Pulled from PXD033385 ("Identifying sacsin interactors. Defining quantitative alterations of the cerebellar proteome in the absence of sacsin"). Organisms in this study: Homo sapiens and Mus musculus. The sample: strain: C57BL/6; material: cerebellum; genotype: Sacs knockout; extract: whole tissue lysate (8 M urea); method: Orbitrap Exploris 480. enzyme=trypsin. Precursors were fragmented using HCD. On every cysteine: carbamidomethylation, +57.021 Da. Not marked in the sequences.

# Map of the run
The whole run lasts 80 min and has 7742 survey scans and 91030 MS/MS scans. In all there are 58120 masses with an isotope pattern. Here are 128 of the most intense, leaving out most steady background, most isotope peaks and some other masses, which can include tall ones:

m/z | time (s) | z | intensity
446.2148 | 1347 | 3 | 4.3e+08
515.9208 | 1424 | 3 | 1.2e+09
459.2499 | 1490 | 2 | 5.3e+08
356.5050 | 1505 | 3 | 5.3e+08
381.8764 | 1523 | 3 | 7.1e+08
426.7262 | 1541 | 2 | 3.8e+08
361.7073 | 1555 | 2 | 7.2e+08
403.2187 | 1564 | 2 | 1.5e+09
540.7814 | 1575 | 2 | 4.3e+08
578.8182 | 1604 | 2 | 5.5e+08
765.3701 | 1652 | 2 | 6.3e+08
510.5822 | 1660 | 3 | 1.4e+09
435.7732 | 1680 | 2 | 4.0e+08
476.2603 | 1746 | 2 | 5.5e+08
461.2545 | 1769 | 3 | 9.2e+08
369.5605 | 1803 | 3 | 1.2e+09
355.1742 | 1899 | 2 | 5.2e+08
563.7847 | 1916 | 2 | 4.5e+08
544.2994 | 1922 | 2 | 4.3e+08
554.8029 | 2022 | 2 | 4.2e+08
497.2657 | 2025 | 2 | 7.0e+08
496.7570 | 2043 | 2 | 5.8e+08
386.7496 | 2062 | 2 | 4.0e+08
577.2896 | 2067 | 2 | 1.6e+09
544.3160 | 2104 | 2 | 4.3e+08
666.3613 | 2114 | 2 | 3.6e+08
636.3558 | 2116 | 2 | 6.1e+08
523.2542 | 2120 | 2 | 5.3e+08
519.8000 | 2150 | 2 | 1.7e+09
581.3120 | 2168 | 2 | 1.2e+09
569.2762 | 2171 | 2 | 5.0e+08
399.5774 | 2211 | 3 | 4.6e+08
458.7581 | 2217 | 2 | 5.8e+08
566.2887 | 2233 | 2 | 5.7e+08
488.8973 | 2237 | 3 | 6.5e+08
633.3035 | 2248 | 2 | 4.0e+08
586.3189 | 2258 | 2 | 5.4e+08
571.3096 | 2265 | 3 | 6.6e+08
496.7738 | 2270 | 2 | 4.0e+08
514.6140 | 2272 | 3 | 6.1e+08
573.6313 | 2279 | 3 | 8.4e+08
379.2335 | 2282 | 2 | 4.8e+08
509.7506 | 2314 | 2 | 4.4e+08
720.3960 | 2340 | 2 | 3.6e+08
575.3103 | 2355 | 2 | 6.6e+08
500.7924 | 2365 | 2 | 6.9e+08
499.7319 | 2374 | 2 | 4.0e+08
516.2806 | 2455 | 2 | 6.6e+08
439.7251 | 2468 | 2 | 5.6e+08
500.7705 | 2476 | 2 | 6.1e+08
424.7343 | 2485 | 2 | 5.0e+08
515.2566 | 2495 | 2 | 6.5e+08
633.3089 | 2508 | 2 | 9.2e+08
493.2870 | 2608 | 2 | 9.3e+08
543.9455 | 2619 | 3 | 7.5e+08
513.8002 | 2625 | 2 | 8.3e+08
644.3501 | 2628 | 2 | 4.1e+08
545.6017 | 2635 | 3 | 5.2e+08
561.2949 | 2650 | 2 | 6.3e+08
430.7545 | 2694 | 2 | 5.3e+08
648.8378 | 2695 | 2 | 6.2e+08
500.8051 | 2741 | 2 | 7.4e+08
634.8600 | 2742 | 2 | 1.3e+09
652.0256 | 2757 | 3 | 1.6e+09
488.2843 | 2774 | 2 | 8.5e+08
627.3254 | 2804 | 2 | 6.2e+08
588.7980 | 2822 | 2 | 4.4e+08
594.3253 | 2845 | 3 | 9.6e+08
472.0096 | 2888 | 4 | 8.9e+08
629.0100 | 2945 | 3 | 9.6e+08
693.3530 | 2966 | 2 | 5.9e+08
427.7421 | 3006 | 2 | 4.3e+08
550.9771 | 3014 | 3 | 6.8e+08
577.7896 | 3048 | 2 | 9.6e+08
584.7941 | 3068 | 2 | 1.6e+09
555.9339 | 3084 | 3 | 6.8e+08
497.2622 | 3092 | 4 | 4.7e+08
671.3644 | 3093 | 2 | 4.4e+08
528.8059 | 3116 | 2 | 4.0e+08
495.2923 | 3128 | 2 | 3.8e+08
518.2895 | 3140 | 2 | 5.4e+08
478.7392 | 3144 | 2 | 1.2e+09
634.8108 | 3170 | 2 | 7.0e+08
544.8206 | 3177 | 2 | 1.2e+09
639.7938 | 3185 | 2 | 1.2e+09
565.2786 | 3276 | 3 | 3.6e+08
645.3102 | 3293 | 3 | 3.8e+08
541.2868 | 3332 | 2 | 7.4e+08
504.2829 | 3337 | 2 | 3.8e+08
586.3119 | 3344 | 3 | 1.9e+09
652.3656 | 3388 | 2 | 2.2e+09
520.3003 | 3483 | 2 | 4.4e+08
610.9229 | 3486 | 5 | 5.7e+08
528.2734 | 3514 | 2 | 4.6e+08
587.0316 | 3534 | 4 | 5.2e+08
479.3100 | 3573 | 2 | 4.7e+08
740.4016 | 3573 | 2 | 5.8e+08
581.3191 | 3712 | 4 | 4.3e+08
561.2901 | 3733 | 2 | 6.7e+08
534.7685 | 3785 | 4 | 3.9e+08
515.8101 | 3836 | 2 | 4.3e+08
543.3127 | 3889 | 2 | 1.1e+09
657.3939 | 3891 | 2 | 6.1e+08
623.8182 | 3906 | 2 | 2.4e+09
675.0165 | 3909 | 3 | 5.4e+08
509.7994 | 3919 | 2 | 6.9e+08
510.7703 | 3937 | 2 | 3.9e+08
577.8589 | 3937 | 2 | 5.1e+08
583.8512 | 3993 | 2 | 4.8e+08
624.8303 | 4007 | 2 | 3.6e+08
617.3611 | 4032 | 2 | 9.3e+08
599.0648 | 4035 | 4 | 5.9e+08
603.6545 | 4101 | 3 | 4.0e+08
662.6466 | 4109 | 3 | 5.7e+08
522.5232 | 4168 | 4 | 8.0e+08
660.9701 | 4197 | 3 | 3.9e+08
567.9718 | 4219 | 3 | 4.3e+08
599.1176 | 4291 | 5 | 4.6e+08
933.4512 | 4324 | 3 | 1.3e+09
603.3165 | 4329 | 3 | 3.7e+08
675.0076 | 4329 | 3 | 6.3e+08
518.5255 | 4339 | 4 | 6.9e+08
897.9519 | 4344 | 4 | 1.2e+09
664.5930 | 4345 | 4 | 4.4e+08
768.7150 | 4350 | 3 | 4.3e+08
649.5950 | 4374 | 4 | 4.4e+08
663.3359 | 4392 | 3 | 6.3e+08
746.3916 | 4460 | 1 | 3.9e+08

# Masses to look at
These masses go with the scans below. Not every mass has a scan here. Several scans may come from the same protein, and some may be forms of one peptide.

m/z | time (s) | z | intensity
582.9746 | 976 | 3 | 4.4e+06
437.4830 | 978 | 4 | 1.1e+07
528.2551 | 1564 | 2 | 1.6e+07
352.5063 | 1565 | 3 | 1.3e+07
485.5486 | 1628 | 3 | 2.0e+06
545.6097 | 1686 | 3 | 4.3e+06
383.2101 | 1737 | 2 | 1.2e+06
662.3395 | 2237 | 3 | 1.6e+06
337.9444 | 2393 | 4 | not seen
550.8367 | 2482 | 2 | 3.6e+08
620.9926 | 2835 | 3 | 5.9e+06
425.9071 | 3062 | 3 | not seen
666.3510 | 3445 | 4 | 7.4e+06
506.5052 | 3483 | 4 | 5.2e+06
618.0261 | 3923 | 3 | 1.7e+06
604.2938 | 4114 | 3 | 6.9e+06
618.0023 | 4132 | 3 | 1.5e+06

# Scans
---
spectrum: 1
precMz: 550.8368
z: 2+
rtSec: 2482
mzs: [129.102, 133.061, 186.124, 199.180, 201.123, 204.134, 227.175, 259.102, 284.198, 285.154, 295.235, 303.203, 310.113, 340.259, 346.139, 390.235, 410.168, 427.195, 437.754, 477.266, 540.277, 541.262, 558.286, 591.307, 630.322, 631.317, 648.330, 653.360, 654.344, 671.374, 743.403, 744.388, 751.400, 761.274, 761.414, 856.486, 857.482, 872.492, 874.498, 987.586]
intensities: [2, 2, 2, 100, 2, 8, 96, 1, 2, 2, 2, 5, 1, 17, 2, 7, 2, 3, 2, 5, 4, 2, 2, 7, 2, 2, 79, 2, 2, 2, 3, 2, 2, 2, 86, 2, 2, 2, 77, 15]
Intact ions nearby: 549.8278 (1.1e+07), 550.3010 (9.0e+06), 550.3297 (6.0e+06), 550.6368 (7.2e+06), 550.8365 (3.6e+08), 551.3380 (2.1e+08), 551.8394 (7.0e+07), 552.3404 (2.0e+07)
Peak identities:
y2: 204.134
y3: 303.203
y4: 390.235
y5: 477.266
y6: 591.307
y7: 648.330
y8: 761.414
y9: 874.498
y9²⁺: 437.754
y10: 987.586
b2: 227.175
b3: 340.259
y1-H2O: 129.102
y2-H2O: 186.124
y7-H2O: 630.322
y8-H2O: 743.403
y8-NH3: 744.388
y9-H2O: 856.486
a2: 199.180
internal-GNS: 259.102
internal-IIG: 284.198
internal-IGN: 285.154
Peptide call: LLIIGNSSVGK
Confidence: 0.40
Lower-ranked matches: ILIIGNSSVGK (confidence 0.40); LLLIGNSSVGK (confidence 0.15)
Leucine and isoleucine cannot be told apart here.
From: Ras-related protein Rab-3A (Rab3a, P63011) (or a close relative)

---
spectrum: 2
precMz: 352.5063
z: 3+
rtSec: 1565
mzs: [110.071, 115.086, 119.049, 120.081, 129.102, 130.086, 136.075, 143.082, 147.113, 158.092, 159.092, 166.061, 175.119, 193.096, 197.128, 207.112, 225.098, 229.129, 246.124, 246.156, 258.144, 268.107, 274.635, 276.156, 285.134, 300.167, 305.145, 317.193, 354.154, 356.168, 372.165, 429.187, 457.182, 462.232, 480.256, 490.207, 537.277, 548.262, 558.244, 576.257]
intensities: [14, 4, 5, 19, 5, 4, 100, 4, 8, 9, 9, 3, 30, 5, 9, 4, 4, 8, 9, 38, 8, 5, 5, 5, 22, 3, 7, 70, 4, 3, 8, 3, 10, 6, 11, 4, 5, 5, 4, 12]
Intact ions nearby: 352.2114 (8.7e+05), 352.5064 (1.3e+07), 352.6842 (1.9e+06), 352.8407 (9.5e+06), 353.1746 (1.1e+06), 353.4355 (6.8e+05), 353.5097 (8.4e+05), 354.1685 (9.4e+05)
Peak identities:
y1: 175.119
y2: 246.156
y3: 317.193
y4: 480.256
y5: 537.277
b2: 285.134
b3: 372.165
b5: 576.257
y1-NH3: 158.092
y2-NH3: 229.129
y3-NH3: 300.167
b3-H2O: 354.154
b5-H2O: 558.244
a5: 548.262
internal-AA-CO: 115.086
internal-AA: 143.082
internal-HS: 225.098
internal-HSFG: 429.187
imm. H: 110.071
imm. F: 120.081
imm. Y: 136.075
Peptide call: FHSFGYAAR
Confidence: 0.99
Lower-ranked matches: none
From: Heat shock 70 kDa protein 12A (Hspa12a, Q8K0U4)

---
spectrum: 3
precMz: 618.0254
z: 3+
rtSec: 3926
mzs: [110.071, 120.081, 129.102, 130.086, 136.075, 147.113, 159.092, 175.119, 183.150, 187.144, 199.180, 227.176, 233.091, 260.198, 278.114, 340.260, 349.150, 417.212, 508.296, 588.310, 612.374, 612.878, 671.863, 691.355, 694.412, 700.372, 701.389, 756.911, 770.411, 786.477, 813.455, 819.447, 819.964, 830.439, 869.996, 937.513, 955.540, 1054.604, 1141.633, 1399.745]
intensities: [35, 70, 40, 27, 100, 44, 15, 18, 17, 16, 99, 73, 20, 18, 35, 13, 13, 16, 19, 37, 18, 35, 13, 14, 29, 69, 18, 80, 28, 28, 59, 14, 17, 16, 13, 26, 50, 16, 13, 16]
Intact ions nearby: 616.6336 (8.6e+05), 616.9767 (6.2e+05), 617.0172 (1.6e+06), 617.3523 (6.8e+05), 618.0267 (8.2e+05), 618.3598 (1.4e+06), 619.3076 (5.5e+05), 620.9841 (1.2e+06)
Peak identities:
y1: 175.119
y6: 770.411
y8: 955.540
y9: 1054.604
y10: 1141.633
y12²⁺: 671.863
y13: 1399.745
y13²⁺: 700.372
y14²⁺: 756.911
y15²⁺: 813.455
y16²⁺: 869.996
b2: 227.176
b3: 340.260
b7-NH3: 694.412
a2: 199.180
imm. F: 120.081
Peptide call: LLIIGNSSVGKTSFLFR
Confidence: 0.40
Lower-ranked matches: ILIIGNSSVGKTSFLFR (confidence 0.40); LLLIGNSSVGKTSFLFR (confidence 0.15)
Leucine and isoleucine cannot be told apart here.
From: Ras-related protein Rab-3A (Rab3a, P63011) (or a close relative)

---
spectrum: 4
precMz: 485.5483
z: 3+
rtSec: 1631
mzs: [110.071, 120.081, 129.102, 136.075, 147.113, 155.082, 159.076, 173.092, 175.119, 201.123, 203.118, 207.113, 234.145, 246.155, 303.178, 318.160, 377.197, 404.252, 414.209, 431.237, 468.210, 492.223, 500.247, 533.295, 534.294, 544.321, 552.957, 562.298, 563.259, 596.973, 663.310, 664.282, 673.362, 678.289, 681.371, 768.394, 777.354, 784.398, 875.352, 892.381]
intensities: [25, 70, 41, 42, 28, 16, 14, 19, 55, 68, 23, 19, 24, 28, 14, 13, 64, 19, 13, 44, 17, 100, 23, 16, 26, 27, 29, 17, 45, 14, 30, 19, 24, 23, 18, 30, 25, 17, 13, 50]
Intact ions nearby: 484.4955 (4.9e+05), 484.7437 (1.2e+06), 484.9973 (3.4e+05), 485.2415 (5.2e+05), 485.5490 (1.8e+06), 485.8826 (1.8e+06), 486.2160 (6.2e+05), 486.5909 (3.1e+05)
Peak identities:
y1: 175.119
y2: 246.155
y3: 377.197
y4: 492.223
y5: 563.259
y6: 678.289
b4: 500.247
b5: 663.310
b6: 777.354
b7: 892.381
b7-NH3: 875.352
a2: 201.123
imm. Y: 136.075
Peptide call: DIRDYNDADMAR
Confidence: 0.99
Lower-ranked matches: none
From: LRP chaperone MESD (Mesd, Q9ERE7)

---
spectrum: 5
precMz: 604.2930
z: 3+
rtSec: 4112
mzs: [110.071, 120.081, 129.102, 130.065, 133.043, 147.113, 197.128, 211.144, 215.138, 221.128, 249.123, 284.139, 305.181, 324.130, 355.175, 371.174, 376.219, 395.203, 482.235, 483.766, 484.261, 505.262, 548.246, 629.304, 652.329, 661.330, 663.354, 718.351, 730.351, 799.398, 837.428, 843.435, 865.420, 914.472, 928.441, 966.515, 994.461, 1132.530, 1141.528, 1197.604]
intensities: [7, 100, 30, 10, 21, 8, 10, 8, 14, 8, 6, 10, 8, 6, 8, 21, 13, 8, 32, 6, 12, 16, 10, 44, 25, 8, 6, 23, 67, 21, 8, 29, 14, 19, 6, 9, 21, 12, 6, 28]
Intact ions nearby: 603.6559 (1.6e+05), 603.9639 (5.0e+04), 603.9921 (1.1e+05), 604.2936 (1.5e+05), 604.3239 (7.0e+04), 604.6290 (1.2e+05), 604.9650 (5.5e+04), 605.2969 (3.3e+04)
Peak identities:
y1: 147.113
y3: 305.181
y4: 376.219
y5: 505.262
y6: 652.329
y7: 799.398
y8: 928.441
y10: 1132.530
y1-H2O: 129.102
b5-H2O: 548.246
b6-H2O: 661.330
b7-H2O: 718.351
b8-H2O: 865.420
b9-H2O: 994.461
b10-H2O: 1141.528
a2: 215.138
internal-ADH: 324.130
imm. H: 110.071
imm. F: 120.081
Peptide call: Q[Deamidated]LADHLGFEFFEASAK
Confidence: 0.95
Lower-ranked matches: none
From: Ras-related protein Rab-3A (Rab3a, P63011)

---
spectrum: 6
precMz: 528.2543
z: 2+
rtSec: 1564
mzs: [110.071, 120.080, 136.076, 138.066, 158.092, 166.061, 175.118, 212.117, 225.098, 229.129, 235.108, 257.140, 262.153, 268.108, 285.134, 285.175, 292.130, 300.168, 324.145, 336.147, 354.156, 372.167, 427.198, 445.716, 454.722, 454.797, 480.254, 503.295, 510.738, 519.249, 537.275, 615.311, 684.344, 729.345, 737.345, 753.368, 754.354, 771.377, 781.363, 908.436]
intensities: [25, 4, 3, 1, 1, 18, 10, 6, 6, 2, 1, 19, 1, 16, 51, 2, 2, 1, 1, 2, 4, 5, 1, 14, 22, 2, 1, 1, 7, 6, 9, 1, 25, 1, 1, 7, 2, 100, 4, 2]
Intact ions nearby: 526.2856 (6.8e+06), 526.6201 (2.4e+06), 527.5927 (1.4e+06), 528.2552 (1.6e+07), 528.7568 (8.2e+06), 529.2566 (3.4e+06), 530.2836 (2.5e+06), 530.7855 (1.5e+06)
The same neutral mass as scan 2, in a different charge state and at about the same time. Shared peaks include scan 2's b2, b3, y1, y4 and y5.
Peak identities:
y1: 175.118
y4: 480.254
y5: 537.275
y6: 684.344
y7: 771.377
y8: 908.436
y8²⁺: 454.722
b2: 285.134
b3: 372.167
y1-NH3: 158.092
y2-NH3: 229.129
y3-NH3: 300.168
y7-H2O: 753.368
y7-NH3: 754.354
y8-H2O²⁺: 445.716
b3-H2O: 354.156
a2: 257.140
precursor-H2O²⁺: 519.249
internal-HS: 225.098
internal-SF: 235.108
internal-SFG: 292.130
imm. H: 110.071
imm. F: 120.080
imm. Y: 136.076
Peptide call: FHSFGYAAR
Confidence: 0.99
Lower-ranked matches: none
From: Heat shock 70 kDa protein 12A (Hspa12a, Q8K0U4)

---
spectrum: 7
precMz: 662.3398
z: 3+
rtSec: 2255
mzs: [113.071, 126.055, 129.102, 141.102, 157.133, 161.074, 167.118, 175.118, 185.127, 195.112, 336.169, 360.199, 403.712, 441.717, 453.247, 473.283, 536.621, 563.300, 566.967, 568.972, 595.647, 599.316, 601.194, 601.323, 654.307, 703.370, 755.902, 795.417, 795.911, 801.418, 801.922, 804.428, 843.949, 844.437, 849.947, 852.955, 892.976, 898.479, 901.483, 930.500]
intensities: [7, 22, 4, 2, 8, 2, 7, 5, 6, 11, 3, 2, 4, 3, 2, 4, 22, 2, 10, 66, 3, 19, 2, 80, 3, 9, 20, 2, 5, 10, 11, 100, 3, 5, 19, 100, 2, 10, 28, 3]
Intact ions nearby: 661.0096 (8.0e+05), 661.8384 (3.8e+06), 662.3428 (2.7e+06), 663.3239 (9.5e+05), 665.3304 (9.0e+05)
Peak identities:
y1: 175.118
y4: 360.199
Peptide call: HPRRPDGFDGLGYRGGAR with an M+1 precursor
Confidence: 0.35
Lower-ranked matches: none

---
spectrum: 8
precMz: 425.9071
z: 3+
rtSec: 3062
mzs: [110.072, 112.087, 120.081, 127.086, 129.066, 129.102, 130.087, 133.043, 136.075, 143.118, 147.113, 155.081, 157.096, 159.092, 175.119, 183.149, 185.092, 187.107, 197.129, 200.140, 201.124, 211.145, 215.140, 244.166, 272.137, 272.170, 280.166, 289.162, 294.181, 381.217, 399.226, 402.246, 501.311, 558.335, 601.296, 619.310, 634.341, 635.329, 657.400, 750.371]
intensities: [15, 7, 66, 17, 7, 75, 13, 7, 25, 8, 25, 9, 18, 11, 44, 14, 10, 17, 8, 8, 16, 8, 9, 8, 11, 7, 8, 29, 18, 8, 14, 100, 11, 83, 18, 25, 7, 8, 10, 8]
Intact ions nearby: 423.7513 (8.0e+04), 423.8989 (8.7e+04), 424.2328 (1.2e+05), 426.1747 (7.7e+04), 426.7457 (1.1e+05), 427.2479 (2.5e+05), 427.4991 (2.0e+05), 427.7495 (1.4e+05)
Peak identities:
y1: 175.119
y2: 289.162
y3: 402.246
y4: 501.311
y5: 558.335
y6: 657.400
b2: 185.092
b4: 399.226
b6: 619.310
y2-NH3: 272.137
b3-H2O: 280.166
b4-H2O: 381.217
b6-H2O: 601.296
a2: 157.096
internal-PL-CO: 183.149
internal-LT-H2O: 197.129
internal-PL: 211.145
internal-LT: 215.140
imm. R-NH3: 112.087
imm. Y: 136.075
Peptide call: SPLTYGVGVLNR
Confidence: 0.99
Lower-ranked matches: none
From: Heat shock 70 kDa protein 12A (Hspa12a, Q8K0U4) (or a close relative)

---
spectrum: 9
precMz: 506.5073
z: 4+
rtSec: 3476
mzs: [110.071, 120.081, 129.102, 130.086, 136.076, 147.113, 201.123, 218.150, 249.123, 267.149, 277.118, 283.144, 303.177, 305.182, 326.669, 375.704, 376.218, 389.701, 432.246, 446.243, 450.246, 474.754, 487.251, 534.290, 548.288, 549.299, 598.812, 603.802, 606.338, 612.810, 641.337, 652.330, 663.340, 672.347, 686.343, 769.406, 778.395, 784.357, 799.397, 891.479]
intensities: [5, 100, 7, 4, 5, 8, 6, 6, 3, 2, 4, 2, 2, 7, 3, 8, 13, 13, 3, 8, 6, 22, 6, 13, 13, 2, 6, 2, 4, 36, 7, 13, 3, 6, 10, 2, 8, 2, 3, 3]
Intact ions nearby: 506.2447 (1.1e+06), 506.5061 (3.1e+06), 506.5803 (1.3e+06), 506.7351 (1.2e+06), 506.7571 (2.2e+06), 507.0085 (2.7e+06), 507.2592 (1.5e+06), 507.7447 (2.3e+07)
Relative to scan 5, the neutral mass is about 212.14 Da heavier. Recurring here: scan 5's y1, y3, y4, y6 and y7.
Peak identities:
y1: 147.113
y2: 218.150
y3: 305.182
y4: 376.218
y6: 652.330
y6²⁺: 326.669
y7: 799.397
b6: 641.337
b7: 778.395
b7²⁺: 389.701
b8: 891.479
b8²⁺: 446.243
b9²⁺: 474.754
b10²⁺: 548.288
b11²⁺: 612.810
b12²⁺: 686.343
y1-H2O: 129.102
y1-NH3: 130.086
y2-NH3: 201.123
y5-H2O: 487.251
b11-H2O²⁺: 603.802
internal-FE-CO: 249.123
internal-FE: 277.118
imm. H: 110.071
imm. F: 120.081
Peptide call: GRQLADHLGFEFFEASAK
Confidence: 0.99
Lower-ranked matches: none
From: Ras-related protein Rab-3A (Rab3a, P63011)

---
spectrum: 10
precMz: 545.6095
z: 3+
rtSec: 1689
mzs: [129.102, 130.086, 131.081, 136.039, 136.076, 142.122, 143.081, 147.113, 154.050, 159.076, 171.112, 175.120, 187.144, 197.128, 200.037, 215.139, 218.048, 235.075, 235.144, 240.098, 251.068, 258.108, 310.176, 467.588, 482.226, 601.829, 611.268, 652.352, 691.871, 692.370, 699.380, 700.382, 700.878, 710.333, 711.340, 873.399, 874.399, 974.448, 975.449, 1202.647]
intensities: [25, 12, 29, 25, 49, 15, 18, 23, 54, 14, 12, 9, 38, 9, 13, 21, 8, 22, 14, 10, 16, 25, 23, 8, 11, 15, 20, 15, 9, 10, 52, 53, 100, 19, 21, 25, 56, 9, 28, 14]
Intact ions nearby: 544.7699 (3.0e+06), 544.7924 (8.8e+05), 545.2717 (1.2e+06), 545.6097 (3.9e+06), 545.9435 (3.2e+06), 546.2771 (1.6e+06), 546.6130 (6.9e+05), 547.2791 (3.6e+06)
Peak identities:
y1: 147.113
y12: 1202.647
y12²⁺: 601.829
y13²⁺: 652.352
y14²⁺: 700.878
y14³⁺: 467.588
b2: 235.075
y1-H2O: 129.102
y1-NH3: 130.086
y14-H2O²⁺: 691.871
y14-NH3²⁺: 692.370
Peptide call: SM[Oxidation]PTSGALDRVANATK
Confidence: 0.90
Lower-ranked matches: none
From: Phosphoglucomutase-1 (Pgm1, Q9D0F9)
Probably mixed in: LTYVEGDYK, charge 2, m/z 544.27; its peaks: b2 215.139, y2 310.176, y4 482.226, y5 611.268, y6 710.333, y7 873.399, y8 974.448

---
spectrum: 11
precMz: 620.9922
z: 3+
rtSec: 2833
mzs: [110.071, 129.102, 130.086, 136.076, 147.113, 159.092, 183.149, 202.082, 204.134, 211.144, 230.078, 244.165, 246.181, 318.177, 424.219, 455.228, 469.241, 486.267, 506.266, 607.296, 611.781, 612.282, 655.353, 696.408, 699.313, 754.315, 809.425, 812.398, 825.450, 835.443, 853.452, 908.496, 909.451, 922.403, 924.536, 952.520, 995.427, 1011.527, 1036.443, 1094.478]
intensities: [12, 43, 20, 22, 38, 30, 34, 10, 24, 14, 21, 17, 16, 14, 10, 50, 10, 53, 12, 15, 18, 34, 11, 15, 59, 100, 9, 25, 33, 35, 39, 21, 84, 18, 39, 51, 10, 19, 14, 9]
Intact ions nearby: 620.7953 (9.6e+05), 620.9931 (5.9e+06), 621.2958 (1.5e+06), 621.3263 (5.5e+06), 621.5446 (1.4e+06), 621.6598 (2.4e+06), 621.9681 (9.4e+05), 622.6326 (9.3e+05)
Peak identities:
y1: 147.113
y3: 424.219
y5: 612.282
y6: 699.313
y7: 812.398
y8: 909.451
y8²⁺: 455.228
b6: 655.353
b8: 853.452
b9: 952.520
y1-H2O: 129.102
y1-NH3: 130.086
b8-H2O: 835.443
internal-LP-CO: 183.149
internal-LP: 211.144
imm. Y: 136.076
Peptide call: GAQERLPTVPLSGMYNK
Confidence: 0.99
Lower-ranked matches: none
From: Ubiquitin domain-containing protein UBFD1 (Ubfd1, Q78JW9)

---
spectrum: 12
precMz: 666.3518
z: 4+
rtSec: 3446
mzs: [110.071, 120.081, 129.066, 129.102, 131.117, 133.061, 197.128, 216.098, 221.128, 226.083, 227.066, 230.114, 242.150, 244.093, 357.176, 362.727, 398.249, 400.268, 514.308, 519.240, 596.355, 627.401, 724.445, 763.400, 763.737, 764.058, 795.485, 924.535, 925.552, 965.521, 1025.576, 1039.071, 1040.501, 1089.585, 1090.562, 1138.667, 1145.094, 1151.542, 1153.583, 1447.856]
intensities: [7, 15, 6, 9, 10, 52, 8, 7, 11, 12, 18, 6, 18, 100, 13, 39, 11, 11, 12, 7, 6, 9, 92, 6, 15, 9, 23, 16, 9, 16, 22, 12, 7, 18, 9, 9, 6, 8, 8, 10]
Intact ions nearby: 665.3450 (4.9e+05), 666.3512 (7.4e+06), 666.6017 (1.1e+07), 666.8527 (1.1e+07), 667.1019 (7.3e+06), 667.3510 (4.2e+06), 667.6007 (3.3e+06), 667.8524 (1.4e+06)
Peak identities:
y3: 400.268
y4: 514.308
y5: 627.401
y6: 724.445
y6²⁺: 362.727
y6³⁺: 242.150
y7: 795.485
y7²⁺: 398.249
y8: 924.535
y9: 1025.576
y10: 1138.667
y13: 1447.856
y17²⁺: 965.521
y18²⁺: 1039.071
y19²⁺: 1089.585
b2: 244.093
b3: 357.176
y1-H2O: 129.102
y20-NH3²⁺: 1145.094
b2-H2O: 226.083
b2-NH3: 227.066
a2: 216.098
internal-PV: 197.128
internal-QT: 230.114
imm. H: 110.071
imm. F: 120.081
Peptide call: DQLQTFSEEHPVLLTEAPLNPRK
Confidence: 0.99
Lower-ranked matches: none
From: Alpha-centractin (Actr1a, P61164)

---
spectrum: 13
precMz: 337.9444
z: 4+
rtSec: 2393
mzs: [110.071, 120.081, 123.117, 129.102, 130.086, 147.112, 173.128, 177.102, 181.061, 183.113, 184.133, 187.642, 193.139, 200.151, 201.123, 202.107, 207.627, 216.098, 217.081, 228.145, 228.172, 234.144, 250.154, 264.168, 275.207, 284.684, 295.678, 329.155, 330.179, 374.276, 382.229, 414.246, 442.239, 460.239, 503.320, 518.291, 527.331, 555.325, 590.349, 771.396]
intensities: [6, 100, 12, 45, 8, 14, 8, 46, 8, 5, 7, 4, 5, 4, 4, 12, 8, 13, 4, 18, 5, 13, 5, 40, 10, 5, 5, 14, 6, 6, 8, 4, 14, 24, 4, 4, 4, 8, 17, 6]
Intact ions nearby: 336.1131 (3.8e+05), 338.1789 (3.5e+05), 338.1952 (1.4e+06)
Peak identities:
y1: 147.112
y2: 275.207
y3: 374.276
y3²⁺: 187.642
y4: 503.320
y5: 590.349
y5²⁺: 295.678
y10³⁺: 382.229
y1-H2O: 129.102
y1-NH3: 130.086
a2: 177.102
internal-LS-CO: 173.128
internal-LS-H2O: 183.113
internal-LS: 201.123
internal-SE: 217.081
internal-VK: 228.172
internal-GDR: 329.155
internal-GDRL: 442.239
imm. F: 120.081
Peptide call: GFGDRLLSEVKK
Confidence: 0.99
Lower-ranked matches: none
From: Alpha-centractin (Actr1a, P61164) (or a close relative)

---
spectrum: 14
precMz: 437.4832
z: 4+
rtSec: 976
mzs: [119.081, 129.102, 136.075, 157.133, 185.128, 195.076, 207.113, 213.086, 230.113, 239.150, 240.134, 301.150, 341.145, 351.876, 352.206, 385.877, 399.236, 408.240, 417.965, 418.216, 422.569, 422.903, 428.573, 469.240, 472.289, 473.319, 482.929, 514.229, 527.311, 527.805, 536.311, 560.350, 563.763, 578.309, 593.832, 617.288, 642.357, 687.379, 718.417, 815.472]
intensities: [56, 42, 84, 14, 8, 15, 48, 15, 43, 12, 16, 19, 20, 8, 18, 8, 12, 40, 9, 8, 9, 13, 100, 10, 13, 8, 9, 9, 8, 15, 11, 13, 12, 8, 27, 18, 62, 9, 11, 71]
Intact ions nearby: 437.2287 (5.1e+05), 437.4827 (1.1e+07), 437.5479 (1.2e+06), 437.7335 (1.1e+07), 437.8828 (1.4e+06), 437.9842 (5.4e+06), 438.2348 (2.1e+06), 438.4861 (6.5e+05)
Peak identities:
y4: 473.319
y5: 560.350
y7: 718.417
y8: 815.472
y8²⁺: 408.240
y9²⁺: 472.289
y10²⁺: 536.311
y11²⁺: 593.832
y12²⁺: 642.357
y12³⁺: 428.573
y13³⁺: 482.929
b2: 230.113
b3: 301.150
y1-H2O: 129.102
y8-H2O²⁺: 399.236
y10-H2O²⁺: 527.311
y10-NH3²⁺: 527.805
b2-NH3: 213.086
internal-PDQ: 341.145
internal-PDQK: 469.240
imm. Y: 136.075
Peptide call: TQAYPDQKPGTSGLRK
Confidence: 0.99
Lower-ranked matches: none
From: Phosphoglucomutase-1 (Pgm1, Q9D0F9)

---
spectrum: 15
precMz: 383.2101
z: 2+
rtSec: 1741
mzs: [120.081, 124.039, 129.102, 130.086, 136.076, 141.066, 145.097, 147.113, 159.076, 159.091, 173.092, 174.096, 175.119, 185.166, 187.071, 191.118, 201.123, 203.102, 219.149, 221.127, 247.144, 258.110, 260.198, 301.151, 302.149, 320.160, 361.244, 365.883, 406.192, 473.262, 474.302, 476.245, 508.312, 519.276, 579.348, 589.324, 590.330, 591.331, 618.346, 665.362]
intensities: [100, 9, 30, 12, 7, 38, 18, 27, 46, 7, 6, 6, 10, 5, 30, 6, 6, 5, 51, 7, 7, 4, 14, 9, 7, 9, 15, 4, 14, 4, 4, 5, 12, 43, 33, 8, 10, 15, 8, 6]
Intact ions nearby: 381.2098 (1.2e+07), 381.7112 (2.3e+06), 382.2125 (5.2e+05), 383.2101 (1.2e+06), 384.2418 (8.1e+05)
Peak identities:
y1: 147.113
y2: 260.198
y3: 361.244
y4: 508.312
y5: 579.348
b2: 187.071
b3: 258.110
y1-H2O: 129.102
y1-NH3: 130.086
a2: 159.076
internal-AFT-H2O: 302.149
internal-AFT: 320.160
imm. F: 120.081
Peptide call: GEAFTLK
Confidence: 0.80
Lower-ranked matches: none
From: Pregnancy zone protein (Pzp, Q61838) (or a close relative), if the peptide is right

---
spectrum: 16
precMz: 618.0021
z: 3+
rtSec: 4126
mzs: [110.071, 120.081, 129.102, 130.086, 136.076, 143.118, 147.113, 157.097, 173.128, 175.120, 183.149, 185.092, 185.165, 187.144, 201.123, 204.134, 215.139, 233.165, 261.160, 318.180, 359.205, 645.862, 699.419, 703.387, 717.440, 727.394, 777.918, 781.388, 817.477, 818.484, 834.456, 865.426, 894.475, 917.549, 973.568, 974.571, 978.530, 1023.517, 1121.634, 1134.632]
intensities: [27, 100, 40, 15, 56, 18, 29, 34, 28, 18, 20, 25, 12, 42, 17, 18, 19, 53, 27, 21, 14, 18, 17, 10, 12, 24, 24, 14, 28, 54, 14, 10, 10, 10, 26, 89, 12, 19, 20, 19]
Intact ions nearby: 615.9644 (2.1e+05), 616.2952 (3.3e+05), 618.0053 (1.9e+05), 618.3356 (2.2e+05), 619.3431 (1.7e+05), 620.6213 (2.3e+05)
Compared with scan 8, the neutral mass is about 576.29 Da heavier. Recurring here: scan 8's b2. Moved by the same mass: that scan's y3 to 978.530 (y8 here), y5 to 1134.632 (y10 here).
Peak identities:
y1: 147.113
y2: 204.134
y8: 978.530
y10: 1134.632
y12²⁺: 645.862
y13²⁺: 727.394
y14²⁺: 777.918
y15²⁺: 834.456
b2: 185.092
y1-H2O: 129.102
y1-NH3: 130.086
a2: 157.097
imm. Y: 136.076
Peptide call: SPLTYGVGVLNRYVEGK
Confidence: 0.99
Lower-ranked matches: none
From: Heat shock 70 kDa protein 12A (Hspa12a, Q8K0U4)

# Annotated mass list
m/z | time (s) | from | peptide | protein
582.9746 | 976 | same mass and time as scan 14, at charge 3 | TQAYPDQKPGTSGLRK | Pgm1
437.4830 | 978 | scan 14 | TQAYPDQKPGTSGLRK | Pgm1
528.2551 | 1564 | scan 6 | FHSFGYAAR | Hspa12a
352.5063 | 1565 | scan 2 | FHSFGYAAR | Hspa12a
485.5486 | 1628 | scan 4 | DIRDYNDADMAR | Mesd
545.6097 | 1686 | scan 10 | SM[Oxidation]PTSGALDRVANATK | Pgm1
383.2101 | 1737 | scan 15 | GEAFTLK (uncertain) | Pzp (or a close relative), if the peptide is right
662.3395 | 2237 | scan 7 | HPRRPDGFDGLGYRGGAR with an M+1 precursor (only a guess) | -
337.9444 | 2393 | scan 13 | GFGDRLLSEVKK | Actr1a (or a close relative)
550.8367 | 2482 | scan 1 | LLIIGNSSVGK (I or L uncertain) | Rab3a (or a close relative)
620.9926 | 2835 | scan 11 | GAQERLPTVPLSGMYNK | Ubfd1
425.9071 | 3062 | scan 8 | SPLTYGVGVLNR | Hspa12a (or a close relative)
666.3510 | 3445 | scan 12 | DQLQTFSEEHPVLLTEAPLNPRK | Actr1a
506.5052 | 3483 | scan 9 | GRQLADHLGFEFFEASAK | Rab3a
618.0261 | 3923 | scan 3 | LLIIGNSSVGKTSFLFR (I or L uncertain) | Rab3a (or a close relative)
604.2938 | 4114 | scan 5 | Q[Deamidated]LADHLGFEFFEASAK | Rab3a
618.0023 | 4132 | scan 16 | SPLTYGVGVLNRYVEGK | Hspa12a

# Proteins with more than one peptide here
- Scans 1, 3, 5 and 9: 4 peptides of Ras-related protein Rab-3A (Rab3a, P63011). These scans cover residues 25-41 and 150-167 of its 220 residues. 2 of the peptides could also come from a close relative.
- Scans 2, 6, 8 and 16: 3 peptides of Heat shock 70 kDa protein 12A (Hspa12a, Q8K0U4). These scans cover residues 111-119 and 533-549 of its 675 residues. 1 of the peptides could also come from a close relative.
- Scans 10 and 14: 2 peptides of Phosphoglucomutase-1 (Pgm1, Q9D0F9). These scans cover residues 9-24 and 334-349 of its 562 residues.
- Scans 12 and 13: 2 peptides of Alpha-centractin (Actr1a, P61164). These scans cover residues 97-119 and 309-320 of its 376 residues. 1 of the peptides could also come from a close relative.